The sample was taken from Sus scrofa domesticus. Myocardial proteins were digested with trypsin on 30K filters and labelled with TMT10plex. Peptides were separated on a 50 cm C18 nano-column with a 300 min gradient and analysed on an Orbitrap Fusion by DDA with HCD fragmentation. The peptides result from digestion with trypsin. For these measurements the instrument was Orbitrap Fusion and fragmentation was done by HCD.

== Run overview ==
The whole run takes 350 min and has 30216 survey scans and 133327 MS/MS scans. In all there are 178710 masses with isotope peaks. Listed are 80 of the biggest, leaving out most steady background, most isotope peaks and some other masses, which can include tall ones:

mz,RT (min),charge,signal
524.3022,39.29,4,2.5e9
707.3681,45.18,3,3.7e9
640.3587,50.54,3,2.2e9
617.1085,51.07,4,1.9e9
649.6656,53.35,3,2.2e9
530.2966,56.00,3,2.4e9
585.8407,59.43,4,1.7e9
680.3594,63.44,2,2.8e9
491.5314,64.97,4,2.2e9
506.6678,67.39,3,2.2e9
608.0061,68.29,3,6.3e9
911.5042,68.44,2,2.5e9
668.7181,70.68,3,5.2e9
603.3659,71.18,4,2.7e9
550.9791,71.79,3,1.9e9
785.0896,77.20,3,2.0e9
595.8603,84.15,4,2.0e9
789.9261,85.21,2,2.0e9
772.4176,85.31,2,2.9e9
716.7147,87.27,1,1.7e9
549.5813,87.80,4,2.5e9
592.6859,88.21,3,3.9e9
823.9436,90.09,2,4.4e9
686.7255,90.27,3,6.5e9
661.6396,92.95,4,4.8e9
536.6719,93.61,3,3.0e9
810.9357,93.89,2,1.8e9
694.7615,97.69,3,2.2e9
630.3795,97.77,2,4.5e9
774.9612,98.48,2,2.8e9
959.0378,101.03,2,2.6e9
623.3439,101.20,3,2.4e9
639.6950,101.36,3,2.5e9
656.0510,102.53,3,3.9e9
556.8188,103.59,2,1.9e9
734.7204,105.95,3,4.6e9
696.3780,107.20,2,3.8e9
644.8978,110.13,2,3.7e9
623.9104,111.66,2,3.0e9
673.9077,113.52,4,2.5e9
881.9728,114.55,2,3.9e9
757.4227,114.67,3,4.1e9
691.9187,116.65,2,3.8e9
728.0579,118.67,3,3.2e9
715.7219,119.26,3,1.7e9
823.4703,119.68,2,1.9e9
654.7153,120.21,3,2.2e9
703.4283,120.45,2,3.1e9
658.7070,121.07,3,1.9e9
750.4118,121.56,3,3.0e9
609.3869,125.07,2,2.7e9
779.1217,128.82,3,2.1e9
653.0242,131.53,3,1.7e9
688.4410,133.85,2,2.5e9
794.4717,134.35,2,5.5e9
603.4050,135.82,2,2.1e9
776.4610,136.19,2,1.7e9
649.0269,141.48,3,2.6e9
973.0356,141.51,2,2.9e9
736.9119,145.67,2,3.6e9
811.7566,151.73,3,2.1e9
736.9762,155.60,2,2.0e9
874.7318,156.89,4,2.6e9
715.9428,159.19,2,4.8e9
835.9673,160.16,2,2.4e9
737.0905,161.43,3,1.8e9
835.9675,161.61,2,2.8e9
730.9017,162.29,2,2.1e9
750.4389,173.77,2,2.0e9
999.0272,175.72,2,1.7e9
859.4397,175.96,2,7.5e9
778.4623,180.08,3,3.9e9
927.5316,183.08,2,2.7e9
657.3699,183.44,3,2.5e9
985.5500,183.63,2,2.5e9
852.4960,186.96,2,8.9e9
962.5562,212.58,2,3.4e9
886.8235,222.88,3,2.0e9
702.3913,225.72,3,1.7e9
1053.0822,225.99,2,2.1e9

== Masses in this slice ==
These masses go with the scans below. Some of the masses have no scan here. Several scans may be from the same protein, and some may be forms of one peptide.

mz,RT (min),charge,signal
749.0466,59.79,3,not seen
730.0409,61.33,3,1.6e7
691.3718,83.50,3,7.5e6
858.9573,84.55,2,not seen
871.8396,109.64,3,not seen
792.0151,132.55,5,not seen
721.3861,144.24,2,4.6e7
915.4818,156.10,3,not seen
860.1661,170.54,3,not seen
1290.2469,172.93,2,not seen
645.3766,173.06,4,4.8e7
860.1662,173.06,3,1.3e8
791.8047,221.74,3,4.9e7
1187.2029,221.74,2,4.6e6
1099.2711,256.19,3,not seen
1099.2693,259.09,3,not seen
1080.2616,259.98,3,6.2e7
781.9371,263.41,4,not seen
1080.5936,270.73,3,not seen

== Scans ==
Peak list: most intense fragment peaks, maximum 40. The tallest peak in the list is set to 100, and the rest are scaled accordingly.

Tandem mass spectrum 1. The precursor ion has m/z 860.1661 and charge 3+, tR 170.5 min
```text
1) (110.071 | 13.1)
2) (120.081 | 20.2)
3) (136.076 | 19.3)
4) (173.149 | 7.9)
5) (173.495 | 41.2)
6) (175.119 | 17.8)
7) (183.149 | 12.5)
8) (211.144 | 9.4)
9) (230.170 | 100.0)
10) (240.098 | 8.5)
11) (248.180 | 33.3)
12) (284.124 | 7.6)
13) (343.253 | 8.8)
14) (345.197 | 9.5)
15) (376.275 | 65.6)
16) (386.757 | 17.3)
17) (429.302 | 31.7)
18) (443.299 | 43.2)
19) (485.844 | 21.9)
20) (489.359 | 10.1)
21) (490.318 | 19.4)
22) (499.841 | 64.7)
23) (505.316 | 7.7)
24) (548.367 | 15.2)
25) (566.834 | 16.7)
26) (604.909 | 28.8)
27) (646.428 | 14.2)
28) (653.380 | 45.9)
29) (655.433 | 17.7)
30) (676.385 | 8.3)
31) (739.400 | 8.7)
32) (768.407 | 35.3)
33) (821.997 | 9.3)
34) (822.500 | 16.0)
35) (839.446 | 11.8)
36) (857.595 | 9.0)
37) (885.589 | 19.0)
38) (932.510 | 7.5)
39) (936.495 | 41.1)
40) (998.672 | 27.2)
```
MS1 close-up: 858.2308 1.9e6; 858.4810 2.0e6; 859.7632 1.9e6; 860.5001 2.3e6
Ranked matches:
* (+229.16)-K(+229.16)QGLLPLTFADPADYNK(+229.16) (99%)
Protein: Aconitate hydratase, mitochondrial (ACO2, P16276)
Ion assignments:
120.081 → immonium F
136.076 → immonium Y
183.149 → LP-CO internal
211.144 → LP internal
230.170 → whole tag
284.124 → ADP internal
376.275 → y1
386.757 → b3^2
443.299 → b4^2
490.318 → y2
499.841 → b5^2
548.367 → b6^2
604.909 → b7^2
646.428 → b8-H2O^2
653.380 → y3
655.433 → b8^2
768.407 → y4
821.997 → b11^2
822.500 → b11^2 iso1
839.446 → y5
857.595 → a4
885.589 → b4
932.510 → y15^2
936.495 → y6
998.672 → b5

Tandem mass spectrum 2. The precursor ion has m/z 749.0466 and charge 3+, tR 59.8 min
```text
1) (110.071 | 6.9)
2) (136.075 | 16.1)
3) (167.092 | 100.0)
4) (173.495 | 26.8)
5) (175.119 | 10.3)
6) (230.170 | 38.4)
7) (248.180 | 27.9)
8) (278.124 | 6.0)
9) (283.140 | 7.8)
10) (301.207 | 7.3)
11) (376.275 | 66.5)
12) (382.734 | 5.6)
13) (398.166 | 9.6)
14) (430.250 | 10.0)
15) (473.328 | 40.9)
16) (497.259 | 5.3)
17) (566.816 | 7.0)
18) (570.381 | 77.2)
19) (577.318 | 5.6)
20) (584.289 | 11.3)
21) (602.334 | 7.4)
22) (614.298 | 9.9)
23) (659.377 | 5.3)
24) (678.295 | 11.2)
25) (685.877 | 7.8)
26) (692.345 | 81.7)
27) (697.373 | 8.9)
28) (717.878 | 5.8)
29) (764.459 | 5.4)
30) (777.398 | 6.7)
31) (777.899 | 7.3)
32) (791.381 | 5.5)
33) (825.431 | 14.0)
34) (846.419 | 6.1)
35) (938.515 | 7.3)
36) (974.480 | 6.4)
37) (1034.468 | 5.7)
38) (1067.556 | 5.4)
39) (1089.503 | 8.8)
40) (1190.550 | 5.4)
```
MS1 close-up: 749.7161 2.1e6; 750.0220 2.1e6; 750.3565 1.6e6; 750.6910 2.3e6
Ranked matches:
* (+229.16)-AEFDPGQDTYQH(+57.02)PPK(+229.16) (90%)
Protein: Aconitate hydratase, mitochondrial (ACO2, P16276)
Ion assignments:
110.071 → immonium H
136.075 → immonium Y
230.170 → whole tag
283.140 → PGQ internal
301.207 → b1
376.275 → y1
382.734 → y4^2
398.166 → DPGQ internal
430.250 → b2
473.328 → y2
570.381 → y3
577.318 → b3
692.345 → b4
764.459 → y4
777.398 → y11^2
777.899 → y11^2 iso1
846.419 → b6
974.480 → b7
1089.503 → b8
1190.550 → b9

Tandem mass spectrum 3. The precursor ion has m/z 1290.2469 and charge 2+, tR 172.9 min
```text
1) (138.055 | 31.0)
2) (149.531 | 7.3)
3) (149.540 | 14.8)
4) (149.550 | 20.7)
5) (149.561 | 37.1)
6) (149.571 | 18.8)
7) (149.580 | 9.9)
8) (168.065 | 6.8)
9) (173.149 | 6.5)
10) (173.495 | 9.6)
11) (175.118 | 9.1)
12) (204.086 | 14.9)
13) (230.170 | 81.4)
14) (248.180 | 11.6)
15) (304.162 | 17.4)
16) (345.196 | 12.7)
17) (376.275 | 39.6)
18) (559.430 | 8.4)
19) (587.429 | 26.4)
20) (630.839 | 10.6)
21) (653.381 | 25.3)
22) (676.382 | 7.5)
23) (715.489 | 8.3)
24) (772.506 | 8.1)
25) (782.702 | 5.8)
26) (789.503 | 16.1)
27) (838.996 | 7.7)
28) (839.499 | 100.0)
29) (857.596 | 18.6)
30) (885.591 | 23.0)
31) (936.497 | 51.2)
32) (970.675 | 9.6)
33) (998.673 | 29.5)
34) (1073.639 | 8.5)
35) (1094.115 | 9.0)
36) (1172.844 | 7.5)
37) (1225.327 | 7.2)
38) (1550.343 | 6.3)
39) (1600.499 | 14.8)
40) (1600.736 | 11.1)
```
Ranked matches:
* (+229.16)-K(+229.16)QGLLPLTFADPADYNK(+229.16) with an M+1 precursor (99%)
Protein: Aconitate hydratase, mitochondrial (ACO2, P16276)
Ion assignments:
230.170 → whole tag
376.275 → y1
559.430 → a1
587.429 → b1
653.381 → y3
715.489 → b2
772.506 → b3
857.596 → a4
885.591 → b4
936.497 → y6
970.675 → a5
998.673 → b5

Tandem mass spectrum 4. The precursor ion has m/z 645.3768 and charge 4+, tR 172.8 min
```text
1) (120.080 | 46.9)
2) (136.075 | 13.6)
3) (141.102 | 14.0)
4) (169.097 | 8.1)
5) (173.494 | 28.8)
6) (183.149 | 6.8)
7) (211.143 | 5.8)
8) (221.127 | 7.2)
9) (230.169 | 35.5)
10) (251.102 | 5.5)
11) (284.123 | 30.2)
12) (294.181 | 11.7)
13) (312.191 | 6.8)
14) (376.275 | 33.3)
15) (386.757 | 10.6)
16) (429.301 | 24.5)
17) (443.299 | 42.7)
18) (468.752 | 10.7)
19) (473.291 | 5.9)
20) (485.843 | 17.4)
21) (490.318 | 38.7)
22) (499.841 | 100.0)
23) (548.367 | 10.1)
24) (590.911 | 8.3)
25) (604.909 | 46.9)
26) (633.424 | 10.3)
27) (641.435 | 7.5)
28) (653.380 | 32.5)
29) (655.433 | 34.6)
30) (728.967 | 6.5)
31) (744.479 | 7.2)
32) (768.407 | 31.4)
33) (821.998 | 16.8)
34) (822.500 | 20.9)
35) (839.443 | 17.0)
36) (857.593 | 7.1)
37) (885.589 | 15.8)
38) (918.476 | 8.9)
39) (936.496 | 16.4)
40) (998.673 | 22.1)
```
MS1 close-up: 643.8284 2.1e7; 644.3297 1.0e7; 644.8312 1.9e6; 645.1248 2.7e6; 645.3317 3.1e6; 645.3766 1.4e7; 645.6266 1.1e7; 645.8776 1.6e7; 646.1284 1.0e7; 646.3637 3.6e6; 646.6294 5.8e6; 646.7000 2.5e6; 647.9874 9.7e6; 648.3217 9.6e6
Same neutral mass as scan 1, at another charge, but 2 min later. The peaks in common include that scan's b8^2, b11^2, y1, y2, y3, y4, y5 and y6.
Ranked matches:
* (+229.16)-K(+229.16)QGLLPLTFADPADYNK(+229.16) (99%)
Protein: Aconitate hydratase, mitochondrial (ACO2, P16276)
Ion assignments:
120.080 → immonium F
136.075 → immonium Y
141.102 → PA-CO internal
169.097 → PA internal
183.149 → LP-CO internal
211.143 → LP internal
230.169 → whole tag
284.123 → ADP internal
294.181 → PLT-H2O internal
312.191 → PLT internal
376.275 → y1
386.757 → b3^2
443.299 → b4^2
468.752 → y6^2
473.291 → y2-NH3
490.318 → y2
499.841 → b5^2
548.367 → b6^2
604.909 → b7^2
653.380 → y3
655.433 → b8^2
728.967 → b9^2
768.407 → y4
821.998 → b11^2
822.500 → b11^2 iso1
839.443 → y5
857.593 → a4
885.589 → b4
936.496 → y6
998.673 → b5

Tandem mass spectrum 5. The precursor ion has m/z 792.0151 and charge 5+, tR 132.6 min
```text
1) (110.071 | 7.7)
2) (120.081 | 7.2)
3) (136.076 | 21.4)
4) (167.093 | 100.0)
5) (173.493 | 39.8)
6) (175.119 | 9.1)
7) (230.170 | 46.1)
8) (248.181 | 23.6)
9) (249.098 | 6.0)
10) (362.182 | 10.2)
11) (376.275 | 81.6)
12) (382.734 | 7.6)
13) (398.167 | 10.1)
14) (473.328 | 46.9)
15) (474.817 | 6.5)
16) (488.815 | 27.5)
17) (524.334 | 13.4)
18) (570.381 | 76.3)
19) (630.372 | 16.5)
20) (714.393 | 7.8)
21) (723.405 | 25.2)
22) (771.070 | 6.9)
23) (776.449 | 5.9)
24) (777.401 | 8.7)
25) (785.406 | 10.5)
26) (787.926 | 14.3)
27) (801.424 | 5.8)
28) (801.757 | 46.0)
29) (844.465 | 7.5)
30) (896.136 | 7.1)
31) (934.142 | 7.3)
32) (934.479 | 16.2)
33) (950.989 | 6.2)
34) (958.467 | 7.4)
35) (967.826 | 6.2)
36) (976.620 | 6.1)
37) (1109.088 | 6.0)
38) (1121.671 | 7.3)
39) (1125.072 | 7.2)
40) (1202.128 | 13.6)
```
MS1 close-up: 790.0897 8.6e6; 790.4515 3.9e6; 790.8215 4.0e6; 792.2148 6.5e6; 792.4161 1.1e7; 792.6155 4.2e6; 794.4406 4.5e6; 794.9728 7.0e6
Relative to scan 2, the neutral mass is about 1710.92 Da heavier. The peaks in common include scan 2's y1, y2, y3, y4^2 and y11^2.
Ranked matches:
* (+229.16)-FK(+229.16)LEAPDADELPRAEFDPGQDTYQH(+57.02)PPK(+229.16) (85%)
* anything else (15%)
Protein: Aconitate hydratase, mitochondrial (ACO2, P16276)
Ion assignments:
110.071 → immonium H
120.081 → immonium F
136.076 → immonium Y
230.170 → whole tag
376.275 → y1
382.734 → y4^2
398.167 → DPGQ internal
473.328 → y2
488.815 → b4^2
524.334 → b5^2
570.381 → y3
630.372 → b7^2
714.393 → b15^3
723.405 → b9^2
777.401 → y11^2
787.926 → b10^2
801.757 → b17^3
844.465 → b11^2
934.142 → b21^3
934.479 → b21^3 iso1
967.826 → b22^3
976.620 → b4
1202.128 → b17^2

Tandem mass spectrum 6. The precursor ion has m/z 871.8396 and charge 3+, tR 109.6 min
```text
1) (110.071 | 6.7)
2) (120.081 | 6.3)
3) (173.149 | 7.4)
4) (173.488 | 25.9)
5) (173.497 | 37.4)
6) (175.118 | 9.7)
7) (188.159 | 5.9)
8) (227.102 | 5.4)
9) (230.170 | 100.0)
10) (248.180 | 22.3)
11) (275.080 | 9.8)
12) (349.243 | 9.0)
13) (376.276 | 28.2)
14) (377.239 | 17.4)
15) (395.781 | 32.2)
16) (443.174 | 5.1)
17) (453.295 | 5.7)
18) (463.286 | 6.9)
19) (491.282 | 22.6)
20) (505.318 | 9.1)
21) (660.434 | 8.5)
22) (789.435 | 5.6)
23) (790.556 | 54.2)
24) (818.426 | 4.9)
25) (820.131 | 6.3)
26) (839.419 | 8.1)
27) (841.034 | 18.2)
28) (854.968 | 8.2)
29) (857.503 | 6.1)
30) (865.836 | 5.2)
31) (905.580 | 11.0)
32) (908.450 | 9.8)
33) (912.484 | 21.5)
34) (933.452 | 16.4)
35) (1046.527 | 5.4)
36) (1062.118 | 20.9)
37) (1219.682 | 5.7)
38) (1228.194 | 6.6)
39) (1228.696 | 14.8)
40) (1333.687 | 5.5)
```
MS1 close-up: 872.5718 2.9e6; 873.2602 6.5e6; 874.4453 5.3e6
Ranked matches:
* (+229.16)-FNPETDFLTGK(+229.16)DGK(+229.16)K(+229.16) (99%)
Protein: Aconitate hydratase, mitochondrial (ACO2, P16276)
Ion assignments:
120.081 → immonium F
227.102 → PE internal
230.170 → whole tag
349.243 → a1
376.276 → y1
377.239 → b1
395.781 → y3^2
443.174 → PETD internal
453.295 → y4^2
463.286 → a2
491.282 → b2
660.434 → y6^2
790.556 → y3
818.426 → b5
841.034 → y9^2
854.968 → b11^2
865.836 → precursor-H2O^3
905.580 → y4
912.484 → b12^2
933.452 → b6
1062.118 → y13^2

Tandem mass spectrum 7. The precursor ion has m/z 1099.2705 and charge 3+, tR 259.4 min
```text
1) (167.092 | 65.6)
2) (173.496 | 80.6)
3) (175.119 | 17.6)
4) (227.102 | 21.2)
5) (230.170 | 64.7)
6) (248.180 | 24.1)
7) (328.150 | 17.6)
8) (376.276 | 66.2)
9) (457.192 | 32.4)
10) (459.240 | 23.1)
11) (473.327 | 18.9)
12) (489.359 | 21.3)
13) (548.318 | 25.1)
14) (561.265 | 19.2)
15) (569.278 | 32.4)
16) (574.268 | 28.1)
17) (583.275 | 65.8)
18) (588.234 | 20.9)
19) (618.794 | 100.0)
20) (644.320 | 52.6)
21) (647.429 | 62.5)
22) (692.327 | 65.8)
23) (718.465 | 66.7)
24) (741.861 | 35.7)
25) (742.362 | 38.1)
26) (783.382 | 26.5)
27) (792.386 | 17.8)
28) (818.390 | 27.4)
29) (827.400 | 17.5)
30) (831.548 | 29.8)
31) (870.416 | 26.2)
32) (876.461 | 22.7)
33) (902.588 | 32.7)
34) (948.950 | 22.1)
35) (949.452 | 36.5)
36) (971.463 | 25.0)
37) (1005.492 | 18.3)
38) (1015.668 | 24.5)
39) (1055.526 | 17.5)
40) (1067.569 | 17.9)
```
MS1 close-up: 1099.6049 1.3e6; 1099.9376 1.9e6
Ranked matches:
* (+229.16)-NDANPETH(+57.02)AFVTSPEIVTALAIAGTLK(+229.16) (90%)
Protein: Aconitate hydratase, mitochondrial (ACO2, P16276)
Ion assignments:
227.102 → PE internal
230.170 → whole tag
328.150 → PET internal
376.276 → y1
459.240 → b2
489.359 → y2
574.268 → b8-H2O^2
583.275 → b8^2
618.794 → b9^2
644.320 → b4
647.429 → y4
692.327 → b10^2
718.465 → y5
741.861 → b11^2
742.362 → b11^2 iso1
783.382 → b12-H2O^2
792.386 → b12^2
831.548 → y6
870.416 → b6
902.588 → y7
948.950 → b15^2
949.452 → b15^2 iso1
971.463 → b7
1005.492 → b16^2
1015.668 → y8

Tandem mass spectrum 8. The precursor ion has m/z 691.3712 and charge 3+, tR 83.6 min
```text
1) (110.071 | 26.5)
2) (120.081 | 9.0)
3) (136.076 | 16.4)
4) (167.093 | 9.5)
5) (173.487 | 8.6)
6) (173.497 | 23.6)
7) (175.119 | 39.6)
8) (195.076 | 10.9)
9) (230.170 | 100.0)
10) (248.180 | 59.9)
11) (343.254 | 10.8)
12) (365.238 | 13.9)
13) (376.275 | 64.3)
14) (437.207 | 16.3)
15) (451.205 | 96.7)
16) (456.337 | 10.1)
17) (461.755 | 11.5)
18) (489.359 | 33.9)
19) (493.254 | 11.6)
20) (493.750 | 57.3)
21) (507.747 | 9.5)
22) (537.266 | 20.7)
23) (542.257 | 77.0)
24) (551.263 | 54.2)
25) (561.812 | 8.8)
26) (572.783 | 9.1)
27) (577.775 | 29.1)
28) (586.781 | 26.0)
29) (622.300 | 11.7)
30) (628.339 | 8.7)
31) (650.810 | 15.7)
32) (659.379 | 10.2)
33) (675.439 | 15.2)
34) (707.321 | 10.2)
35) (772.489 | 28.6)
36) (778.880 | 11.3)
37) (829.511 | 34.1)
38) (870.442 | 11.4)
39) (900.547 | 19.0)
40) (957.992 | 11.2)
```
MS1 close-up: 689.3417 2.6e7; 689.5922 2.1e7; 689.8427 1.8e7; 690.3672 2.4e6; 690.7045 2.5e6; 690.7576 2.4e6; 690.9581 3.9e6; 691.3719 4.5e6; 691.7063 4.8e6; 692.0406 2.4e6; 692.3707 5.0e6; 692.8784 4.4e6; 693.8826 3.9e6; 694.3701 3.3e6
Ranked matches:
* (+229.16)-C(+57.02)TTDH(+57.02)ISAAGPWLK(+229.16) (90%)
Protein: Aconitate hydratase, mitochondrial (ACO2, P16276)
Ion assignments:
110.071 → immonium H
230.170 → whole tag
376.275 → y1
451.205 → b5^2
489.359 → y2
507.747 → b6^2
542.257 → b7-H2O^2
551.263 → b7^2
577.775 → b8-H2O^2
586.781 → b8^2
622.300 → b9^2
650.810 → b10^2
675.439 → y3
707.321 → b4
772.489 → y4
829.511 → y5
900.547 → y6

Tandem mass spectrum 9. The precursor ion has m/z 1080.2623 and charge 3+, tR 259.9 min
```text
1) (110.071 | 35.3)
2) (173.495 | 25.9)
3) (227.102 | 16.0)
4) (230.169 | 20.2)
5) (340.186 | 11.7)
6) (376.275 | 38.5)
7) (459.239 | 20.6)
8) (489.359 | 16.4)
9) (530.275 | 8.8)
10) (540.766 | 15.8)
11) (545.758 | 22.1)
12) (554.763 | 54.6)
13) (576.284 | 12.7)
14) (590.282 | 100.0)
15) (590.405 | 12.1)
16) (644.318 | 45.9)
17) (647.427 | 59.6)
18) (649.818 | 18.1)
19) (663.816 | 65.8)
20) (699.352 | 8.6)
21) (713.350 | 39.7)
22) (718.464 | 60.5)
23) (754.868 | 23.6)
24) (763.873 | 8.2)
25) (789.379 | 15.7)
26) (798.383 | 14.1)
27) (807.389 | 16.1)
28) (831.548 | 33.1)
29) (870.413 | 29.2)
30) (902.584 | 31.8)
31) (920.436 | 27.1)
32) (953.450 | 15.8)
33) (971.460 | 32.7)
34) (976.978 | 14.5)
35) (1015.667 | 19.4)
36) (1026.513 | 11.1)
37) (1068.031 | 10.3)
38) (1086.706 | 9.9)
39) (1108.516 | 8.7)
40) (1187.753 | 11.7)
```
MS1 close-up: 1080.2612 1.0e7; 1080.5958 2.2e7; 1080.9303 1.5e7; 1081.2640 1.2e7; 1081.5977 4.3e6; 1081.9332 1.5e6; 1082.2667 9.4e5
Relative to scan 7, this peptide measures about 57.02 Da lighter. The peaks in common include that scan's b7, y1, y2, y4, y5, y6, y7 and y8. Shifted by that mass, divided by the ion's charge: scan 7's b8^2 to 554.763, b9^2 to 590.282, b10^2 to 663.816, b11^2 to 713.350, b12^2 to 763.873.
Ranked matches:
* (+229.16)-NDANPETHAFVTSPEIVTALAIAGTLK(+229.16) (99%)
Protein: Aconitate hydratase, mitochondrial (ACO2, P16276)
Ion assignments:
110.071 → immonium H
227.102 → PE internal
230.169 → whole tag
340.186 → PEI internal
376.275 → y1
459.239 → b2
489.359 → y2
530.275 → b3
545.758 → b8-H2O^2
554.763 → b8^2
590.282 → b9^2
590.405 → y3
644.318 → b4
647.427 → y4
663.816 → b10^2
713.350 → b11^2
718.464 → y5
754.868 → b12-H2O^2
763.873 → b12^2
798.383 → b13-H2O^2
807.389 → b13^2
831.548 → y6
870.413 → b6
902.584 → y7
920.436 → b15^2
953.450 → b7-H2O
971.460 → b7
976.978 → b16^2
1015.667 → y8
1026.513 → b17^2
1068.031 → b18-H2O^2
1086.706 → y9
1108.516 → b8
1187.753 → y10

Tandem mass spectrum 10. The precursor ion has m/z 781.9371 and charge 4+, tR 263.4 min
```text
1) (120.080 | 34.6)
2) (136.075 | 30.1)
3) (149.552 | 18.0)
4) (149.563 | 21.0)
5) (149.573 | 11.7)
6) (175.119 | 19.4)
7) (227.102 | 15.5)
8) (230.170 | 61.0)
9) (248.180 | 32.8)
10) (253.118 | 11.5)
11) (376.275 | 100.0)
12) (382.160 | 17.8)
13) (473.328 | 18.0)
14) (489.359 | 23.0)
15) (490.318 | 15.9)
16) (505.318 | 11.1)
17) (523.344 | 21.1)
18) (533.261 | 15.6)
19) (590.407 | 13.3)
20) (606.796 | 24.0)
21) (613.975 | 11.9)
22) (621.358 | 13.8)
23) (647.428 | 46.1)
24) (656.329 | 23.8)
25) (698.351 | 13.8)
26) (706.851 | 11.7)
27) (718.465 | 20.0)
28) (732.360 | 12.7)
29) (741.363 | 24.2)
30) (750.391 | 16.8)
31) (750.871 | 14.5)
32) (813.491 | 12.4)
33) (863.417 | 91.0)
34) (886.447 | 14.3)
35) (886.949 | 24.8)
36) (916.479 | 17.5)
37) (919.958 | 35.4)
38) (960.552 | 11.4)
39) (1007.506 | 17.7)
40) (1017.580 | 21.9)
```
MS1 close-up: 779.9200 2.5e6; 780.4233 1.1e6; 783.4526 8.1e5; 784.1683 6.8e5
Relative to scan 9, the neutral mass is about 114.05 Da lighter. Shared peaks include scan 9's y1, y2, y3, y4 and y5. Shifted by that mass, divided by the ion's charge: that scan's b9^2 to 533.261 (b8^2 here), b10^2 to 606.796 (b9^2 here), b11^2 to 656.329 (b10^2 here), b12^2 to 706.851 (b11^2 here), b15^2 to 863.417 (b14^2 here).
Ranked matches:
* (+229.16)-DANPETHAFVTSPEIVTALAIAGTLK(+229.16) (90%)
Protein: Aconitate hydratase, mitochondrial (ACO2, P16276)
Ion assignments:
120.080 → immonium F
227.102 → PE internal
230.170 → whole tag
376.275 → y1
489.359 → y2
533.261 → b8^2
590.407 → y3
606.796 → b9^2
647.428 → y4
656.329 → b10^2
706.851 → b11^2
718.465 → y5
741.363 → b12-H2O^2
863.417 → b14^2
919.958 → b15^2

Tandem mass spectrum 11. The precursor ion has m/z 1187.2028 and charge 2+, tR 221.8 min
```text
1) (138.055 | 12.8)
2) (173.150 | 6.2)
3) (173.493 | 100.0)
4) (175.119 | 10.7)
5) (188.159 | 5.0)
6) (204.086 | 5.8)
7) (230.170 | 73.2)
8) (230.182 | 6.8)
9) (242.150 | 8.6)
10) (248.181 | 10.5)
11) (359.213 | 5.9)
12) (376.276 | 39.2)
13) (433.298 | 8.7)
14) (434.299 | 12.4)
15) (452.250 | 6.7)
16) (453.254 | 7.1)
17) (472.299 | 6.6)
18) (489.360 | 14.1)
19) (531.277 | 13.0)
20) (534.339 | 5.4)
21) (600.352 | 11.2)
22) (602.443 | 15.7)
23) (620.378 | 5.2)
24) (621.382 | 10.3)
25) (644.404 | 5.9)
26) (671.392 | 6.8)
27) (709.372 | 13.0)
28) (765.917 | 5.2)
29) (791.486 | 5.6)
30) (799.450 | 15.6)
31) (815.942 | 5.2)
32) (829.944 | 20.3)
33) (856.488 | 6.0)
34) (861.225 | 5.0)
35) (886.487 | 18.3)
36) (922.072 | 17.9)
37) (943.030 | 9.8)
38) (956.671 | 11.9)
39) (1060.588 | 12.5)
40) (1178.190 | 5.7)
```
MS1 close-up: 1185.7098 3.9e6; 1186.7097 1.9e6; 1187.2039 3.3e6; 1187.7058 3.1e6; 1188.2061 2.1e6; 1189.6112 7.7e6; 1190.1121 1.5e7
Ranked matches:
* (+229.16)-WDGK(+229.16)DLEDLQILIK(+229.16) (99%)
Protein: Aconitate hydratase, mitochondrial (ACO2, P16276)
Ion assignments:
230.170 → whole tag
376.276 → y1
489.360 → y2
531.277 → b2
602.443 → y3
709.372 → b8^2
765.917 → b9^2
829.944 → b10^2
886.487 → b11^2
922.072 → y12^2
943.030 → b12^2
956.671 → y6
1060.588 → b5
1178.190 → precursor-H2O^2

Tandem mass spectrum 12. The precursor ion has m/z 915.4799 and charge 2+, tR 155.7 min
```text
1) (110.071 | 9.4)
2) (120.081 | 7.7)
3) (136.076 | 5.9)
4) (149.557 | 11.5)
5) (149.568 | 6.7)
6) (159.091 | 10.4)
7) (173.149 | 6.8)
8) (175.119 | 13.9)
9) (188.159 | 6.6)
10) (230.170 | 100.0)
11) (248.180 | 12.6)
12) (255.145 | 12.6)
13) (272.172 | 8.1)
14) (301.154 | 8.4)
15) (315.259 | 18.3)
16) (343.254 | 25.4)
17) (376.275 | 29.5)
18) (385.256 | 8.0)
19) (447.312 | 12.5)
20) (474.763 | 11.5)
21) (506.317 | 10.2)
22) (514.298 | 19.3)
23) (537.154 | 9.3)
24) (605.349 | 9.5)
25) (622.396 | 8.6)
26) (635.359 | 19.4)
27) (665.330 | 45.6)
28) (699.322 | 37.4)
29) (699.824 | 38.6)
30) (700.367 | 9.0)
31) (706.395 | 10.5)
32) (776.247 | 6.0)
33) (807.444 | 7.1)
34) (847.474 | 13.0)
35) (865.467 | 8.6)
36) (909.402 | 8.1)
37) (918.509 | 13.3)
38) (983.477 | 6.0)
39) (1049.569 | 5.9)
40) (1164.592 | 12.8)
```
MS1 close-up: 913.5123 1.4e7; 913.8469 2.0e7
Ranked matches:
* (+229.16)-FK(+100.02)LEAPDADELPR (90%)
Protein: Aconitate hydratase, mitochondrial (ACO2, P16276)
Ion assignments:
120.081 → immonium F
175.119 → y1
230.170 → whole tag
255.145 → y2-NH3
272.172 → y2
385.256 → y3
514.298 → y4
605.349 → b2
700.367 → y6
847.474 → b4
918.509 → b5
983.477 → y9

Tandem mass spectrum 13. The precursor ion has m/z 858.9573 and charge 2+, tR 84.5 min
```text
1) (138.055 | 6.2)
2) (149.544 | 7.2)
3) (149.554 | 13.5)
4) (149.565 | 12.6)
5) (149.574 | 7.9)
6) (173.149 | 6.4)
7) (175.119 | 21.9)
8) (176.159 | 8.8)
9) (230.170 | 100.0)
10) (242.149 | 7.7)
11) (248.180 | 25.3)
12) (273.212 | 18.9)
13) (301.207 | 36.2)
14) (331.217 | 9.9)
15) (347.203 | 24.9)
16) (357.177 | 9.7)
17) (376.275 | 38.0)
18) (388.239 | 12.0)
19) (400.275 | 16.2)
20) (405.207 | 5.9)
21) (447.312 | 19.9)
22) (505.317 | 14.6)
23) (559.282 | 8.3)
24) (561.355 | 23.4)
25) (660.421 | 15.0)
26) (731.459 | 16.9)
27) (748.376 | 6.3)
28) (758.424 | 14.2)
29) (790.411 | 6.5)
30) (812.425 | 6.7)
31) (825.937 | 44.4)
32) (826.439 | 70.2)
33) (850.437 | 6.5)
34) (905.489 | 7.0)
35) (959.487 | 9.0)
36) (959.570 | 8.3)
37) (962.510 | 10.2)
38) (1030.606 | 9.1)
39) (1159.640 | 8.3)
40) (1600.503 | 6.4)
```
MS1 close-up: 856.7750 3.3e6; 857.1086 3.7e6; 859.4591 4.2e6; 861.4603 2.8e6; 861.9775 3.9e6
Ranked matches:
* (+229.16)-AVTQEFGPVPDTAR (99%)
Protein: Aconitate hydratase, mitochondrial (ACO2, P16276)
Ion assignments:
175.119 → y1
230.170 → whole tag
273.212 → a1
301.207 → b1
347.203 → y3
400.275 → b2
559.282 → y5
758.424 → b5
812.425 → y8
850.437 → precursor-NH3^2
905.489 → b6
959.487 → y9
962.510 → b7

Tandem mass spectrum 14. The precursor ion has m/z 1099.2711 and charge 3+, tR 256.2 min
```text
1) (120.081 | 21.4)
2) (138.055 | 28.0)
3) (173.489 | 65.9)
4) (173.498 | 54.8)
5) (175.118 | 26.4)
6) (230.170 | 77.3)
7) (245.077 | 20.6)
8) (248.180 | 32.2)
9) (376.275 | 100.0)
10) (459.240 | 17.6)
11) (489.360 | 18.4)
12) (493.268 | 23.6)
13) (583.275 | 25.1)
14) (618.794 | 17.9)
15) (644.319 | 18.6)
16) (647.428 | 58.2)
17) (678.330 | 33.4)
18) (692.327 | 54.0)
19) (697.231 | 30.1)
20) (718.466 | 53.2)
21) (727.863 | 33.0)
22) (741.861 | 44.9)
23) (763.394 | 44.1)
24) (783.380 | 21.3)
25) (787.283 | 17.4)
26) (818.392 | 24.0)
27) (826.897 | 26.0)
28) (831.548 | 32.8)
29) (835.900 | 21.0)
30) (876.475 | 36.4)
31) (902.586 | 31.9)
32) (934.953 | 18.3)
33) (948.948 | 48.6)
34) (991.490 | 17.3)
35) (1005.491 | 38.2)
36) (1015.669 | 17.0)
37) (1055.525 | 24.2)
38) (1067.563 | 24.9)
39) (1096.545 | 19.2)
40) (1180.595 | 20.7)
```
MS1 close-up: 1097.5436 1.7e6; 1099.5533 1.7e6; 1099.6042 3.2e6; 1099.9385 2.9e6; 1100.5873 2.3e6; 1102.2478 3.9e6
Same precursor as scan 7, but 3 min earlier. Recurring here: that scan's b16^2, y1, y2, y4, y5, y6, y7 and y8.
Ranked matches:
* (+229.16)-NDANPETH(+57.02)AFVTSPEIVTALAIAGTLK(+229.16) (70%)
* anything else (30%)
Protein: Aconitate hydratase, mitochondrial (ACO2, P16276), if the peptide is right
Ion assignments:
120.081 → immonium F
230.170 → whole tag
376.275 → y1
459.240 → b2
489.360 → y2
583.275 → b8^2
618.794 → b9^2
644.319 → b4
647.428 → y4
692.327 → b10^2
718.466 → y5
741.861 → b11^2
783.380 → b12-H2O^2
826.897 → b13-H2O^2
831.548 → y6
835.900 → b13^2
902.586 → y7
948.948 → b15^2
1005.491 → b16^2
1015.669 → y8
1096.545 → b18-H2O^2

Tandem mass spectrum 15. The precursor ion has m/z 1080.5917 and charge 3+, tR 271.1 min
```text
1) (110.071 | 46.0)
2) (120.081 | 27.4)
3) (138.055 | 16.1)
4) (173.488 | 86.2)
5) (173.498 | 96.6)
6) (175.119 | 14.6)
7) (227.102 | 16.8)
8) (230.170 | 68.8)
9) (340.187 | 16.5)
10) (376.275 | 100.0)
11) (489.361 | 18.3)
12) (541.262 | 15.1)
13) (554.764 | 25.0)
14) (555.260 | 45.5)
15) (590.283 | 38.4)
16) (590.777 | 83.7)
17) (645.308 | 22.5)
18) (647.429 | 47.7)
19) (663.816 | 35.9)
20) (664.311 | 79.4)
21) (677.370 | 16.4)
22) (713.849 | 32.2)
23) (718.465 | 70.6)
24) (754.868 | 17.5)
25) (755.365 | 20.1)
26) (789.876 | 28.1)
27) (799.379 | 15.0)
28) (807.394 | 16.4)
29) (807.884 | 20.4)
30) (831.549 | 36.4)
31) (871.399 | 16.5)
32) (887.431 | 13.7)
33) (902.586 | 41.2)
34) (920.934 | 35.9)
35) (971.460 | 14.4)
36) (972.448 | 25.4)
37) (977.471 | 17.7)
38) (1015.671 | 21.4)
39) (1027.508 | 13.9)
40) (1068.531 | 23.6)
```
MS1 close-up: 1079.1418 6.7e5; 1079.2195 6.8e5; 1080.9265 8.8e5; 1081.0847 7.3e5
Ranked matches:
* (+229.16)-N(+0.98)DANPETHAFVTSPEIVTALAIAGTLK(+229.16) (50%)
* (+229.16)-NDAN(+0.98)PETHAFVTSPEIVTALAIAGTLK(+229.16) (45%)
Protein: Aconitate hydratase, mitochondrial (ACO2, P16276)
Ion assignments for the first candidate:
110.071 → immonium H
120.081 → immonium F
227.102 → PE internal
230.170 → whole tag
340.187 → PEI internal
376.275 → y1
489.361 → y2
555.260 → b8^2
590.777 → b9^2
645.308 → b4
647.429 → y4
664.311 → b10^2
713.849 → b11^2
718.465 → y5
755.365 → b12-H2O^2
799.379 → b13-NH3^2
807.884 → b13^2
831.549 → y6
871.399 → b6
902.586 → y7
920.934 → b15^2
972.448 → b7
977.471 → b16^2
1015.671 → y8
1068.531 → b18-H2O^2

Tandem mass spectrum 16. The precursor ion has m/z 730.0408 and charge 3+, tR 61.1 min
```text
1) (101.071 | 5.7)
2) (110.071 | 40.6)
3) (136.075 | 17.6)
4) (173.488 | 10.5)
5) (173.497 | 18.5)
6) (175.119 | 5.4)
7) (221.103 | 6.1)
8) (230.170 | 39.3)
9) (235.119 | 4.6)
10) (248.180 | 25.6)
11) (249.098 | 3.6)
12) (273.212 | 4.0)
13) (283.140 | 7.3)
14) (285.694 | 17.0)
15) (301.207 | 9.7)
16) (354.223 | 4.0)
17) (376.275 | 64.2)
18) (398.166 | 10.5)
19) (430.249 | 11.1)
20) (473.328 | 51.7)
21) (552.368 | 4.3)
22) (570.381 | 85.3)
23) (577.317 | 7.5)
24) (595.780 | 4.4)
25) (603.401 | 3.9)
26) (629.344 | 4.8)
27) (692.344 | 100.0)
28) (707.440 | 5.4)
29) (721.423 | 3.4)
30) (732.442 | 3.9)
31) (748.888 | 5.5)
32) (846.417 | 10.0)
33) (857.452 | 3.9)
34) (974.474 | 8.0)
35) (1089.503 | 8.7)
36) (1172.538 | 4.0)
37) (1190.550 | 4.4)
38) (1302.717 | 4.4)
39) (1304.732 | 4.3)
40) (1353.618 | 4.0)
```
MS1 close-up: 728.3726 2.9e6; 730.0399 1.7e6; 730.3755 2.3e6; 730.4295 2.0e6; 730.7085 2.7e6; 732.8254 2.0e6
Relative to scan 2, this peptide measures about 57.02 Da lighter. Shared peaks include that scan's b4, b6, b7, b8, b9, y1, y2 and y3. Shifted by that mass, divided by the ion's charge: scan 2's y4 to 707.440, y4^2 to 354.223, y11^2 to 748.888.
Ranked matches:
* (+229.16)-AEFDPGQDTYQHPPK(+229.16) (99%)
Protein: Aconitate hydratase, mitochondrial (ACO2, P16276)
Ion assignments:
101.071 → immonium Q
110.071 → immonium H
136.075 → immonium Y
230.170 → whole tag
235.119 → HP internal
273.212 → a1
283.140 → PGQ internal
285.694 → y3^2
301.207 → b1
354.223 → y4^2
376.275 → y1
398.166 → DPGQ internal
430.249 → b2
473.328 → y2
552.368 → y3-H2O
570.381 → y3
577.317 → b3
692.344 → b4
707.440 → y4
748.888 → y11^2
846.417 → b6
974.474 → b7
1089.503 → b8
1172.538 → b9-H2O
1190.550 → b9
1353.618 → b10

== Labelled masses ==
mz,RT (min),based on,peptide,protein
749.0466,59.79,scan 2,(+229.16)-AEFDPGQDTYQH(+57.02)PPK(+229.16),ACO2
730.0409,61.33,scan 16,(+229.16)-AEFDPGQDTYQHPPK(+229.16),ACO2
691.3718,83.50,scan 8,(+229.16)-C(+57.02)TTDH(+57.02)ISAAGPWLK(+229.16),ACO2
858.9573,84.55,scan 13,(+229.16)-AVTQEFGPVPDTAR,ACO2
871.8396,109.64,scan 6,(+229.16)-FNPETDFLTGK(+229.16)DGK(+229.16)K(+229.16),ACO2
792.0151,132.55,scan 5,(+229.16)-FK(+229.16)LEAPDADELPRAEFDPGQDTYQH(+57.02)PPK(+229.16),ACO2
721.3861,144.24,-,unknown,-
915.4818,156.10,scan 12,(+229.16)-FK(+100.02)LEAPDADELPR,ACO2
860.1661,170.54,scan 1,(+229.16)-K(+229.16)QGLLPLTFADPADYNK(+229.16),ACO2
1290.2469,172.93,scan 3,(+229.16)-K(+229.16)QGLLPLTFADPADYNK(+229.16) with an M+1 precursor,ACO2
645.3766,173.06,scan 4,(+229.16)-K(+229.16)QGLLPLTFADPADYNK(+229.16),ACO2
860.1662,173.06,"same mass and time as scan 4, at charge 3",(+229.16)-K(+229.16)QGLLPLTFADPADYNK(+229.16),ACO2
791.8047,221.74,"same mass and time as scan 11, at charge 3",(+229.16)-WDGK(+229.16)DLEDLQILIK(+229.16),ACO2
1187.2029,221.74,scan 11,(+229.16)-WDGK(+229.16)DLEDLQILIK(+229.16),ACO2
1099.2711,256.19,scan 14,(+229.16)-NDANPETH(+57.02)AFVTSPEIVTALAIAGTLK(+229.16) (uncertain),"ACO2, if the peptide is right"
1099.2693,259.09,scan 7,(+229.16)-NDANPETH(+57.02)AFVTSPEIVTALAIAGTLK(+229.16),ACO2
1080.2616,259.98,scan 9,(+229.16)-NDANPETHAFVTSPEIVTALAIAGTLK(+229.16),ACO2
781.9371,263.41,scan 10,(+229.16)-DANPETHAFVTSPEIVTALAIAGTLK(+229.16),ACO2
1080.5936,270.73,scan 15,(+229.16)-N(+0.98)DANPETHAFVTSPEIVTALAIAGTLK(+229.16) (site uncertain),ACO2

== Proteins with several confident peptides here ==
- Scans 1, 2, 3, 4, 5, 6, 7, 8, 9, 10, 11, 12, 13, 15 and 16: 10 peptides of Aconitate hydratase, mitochondrial (ACO2, P16276). These scans cover residues 480-549, 574-587, 592-605, 635-648 and 701-717 of its 781 residues. Scan 14 may belong here too.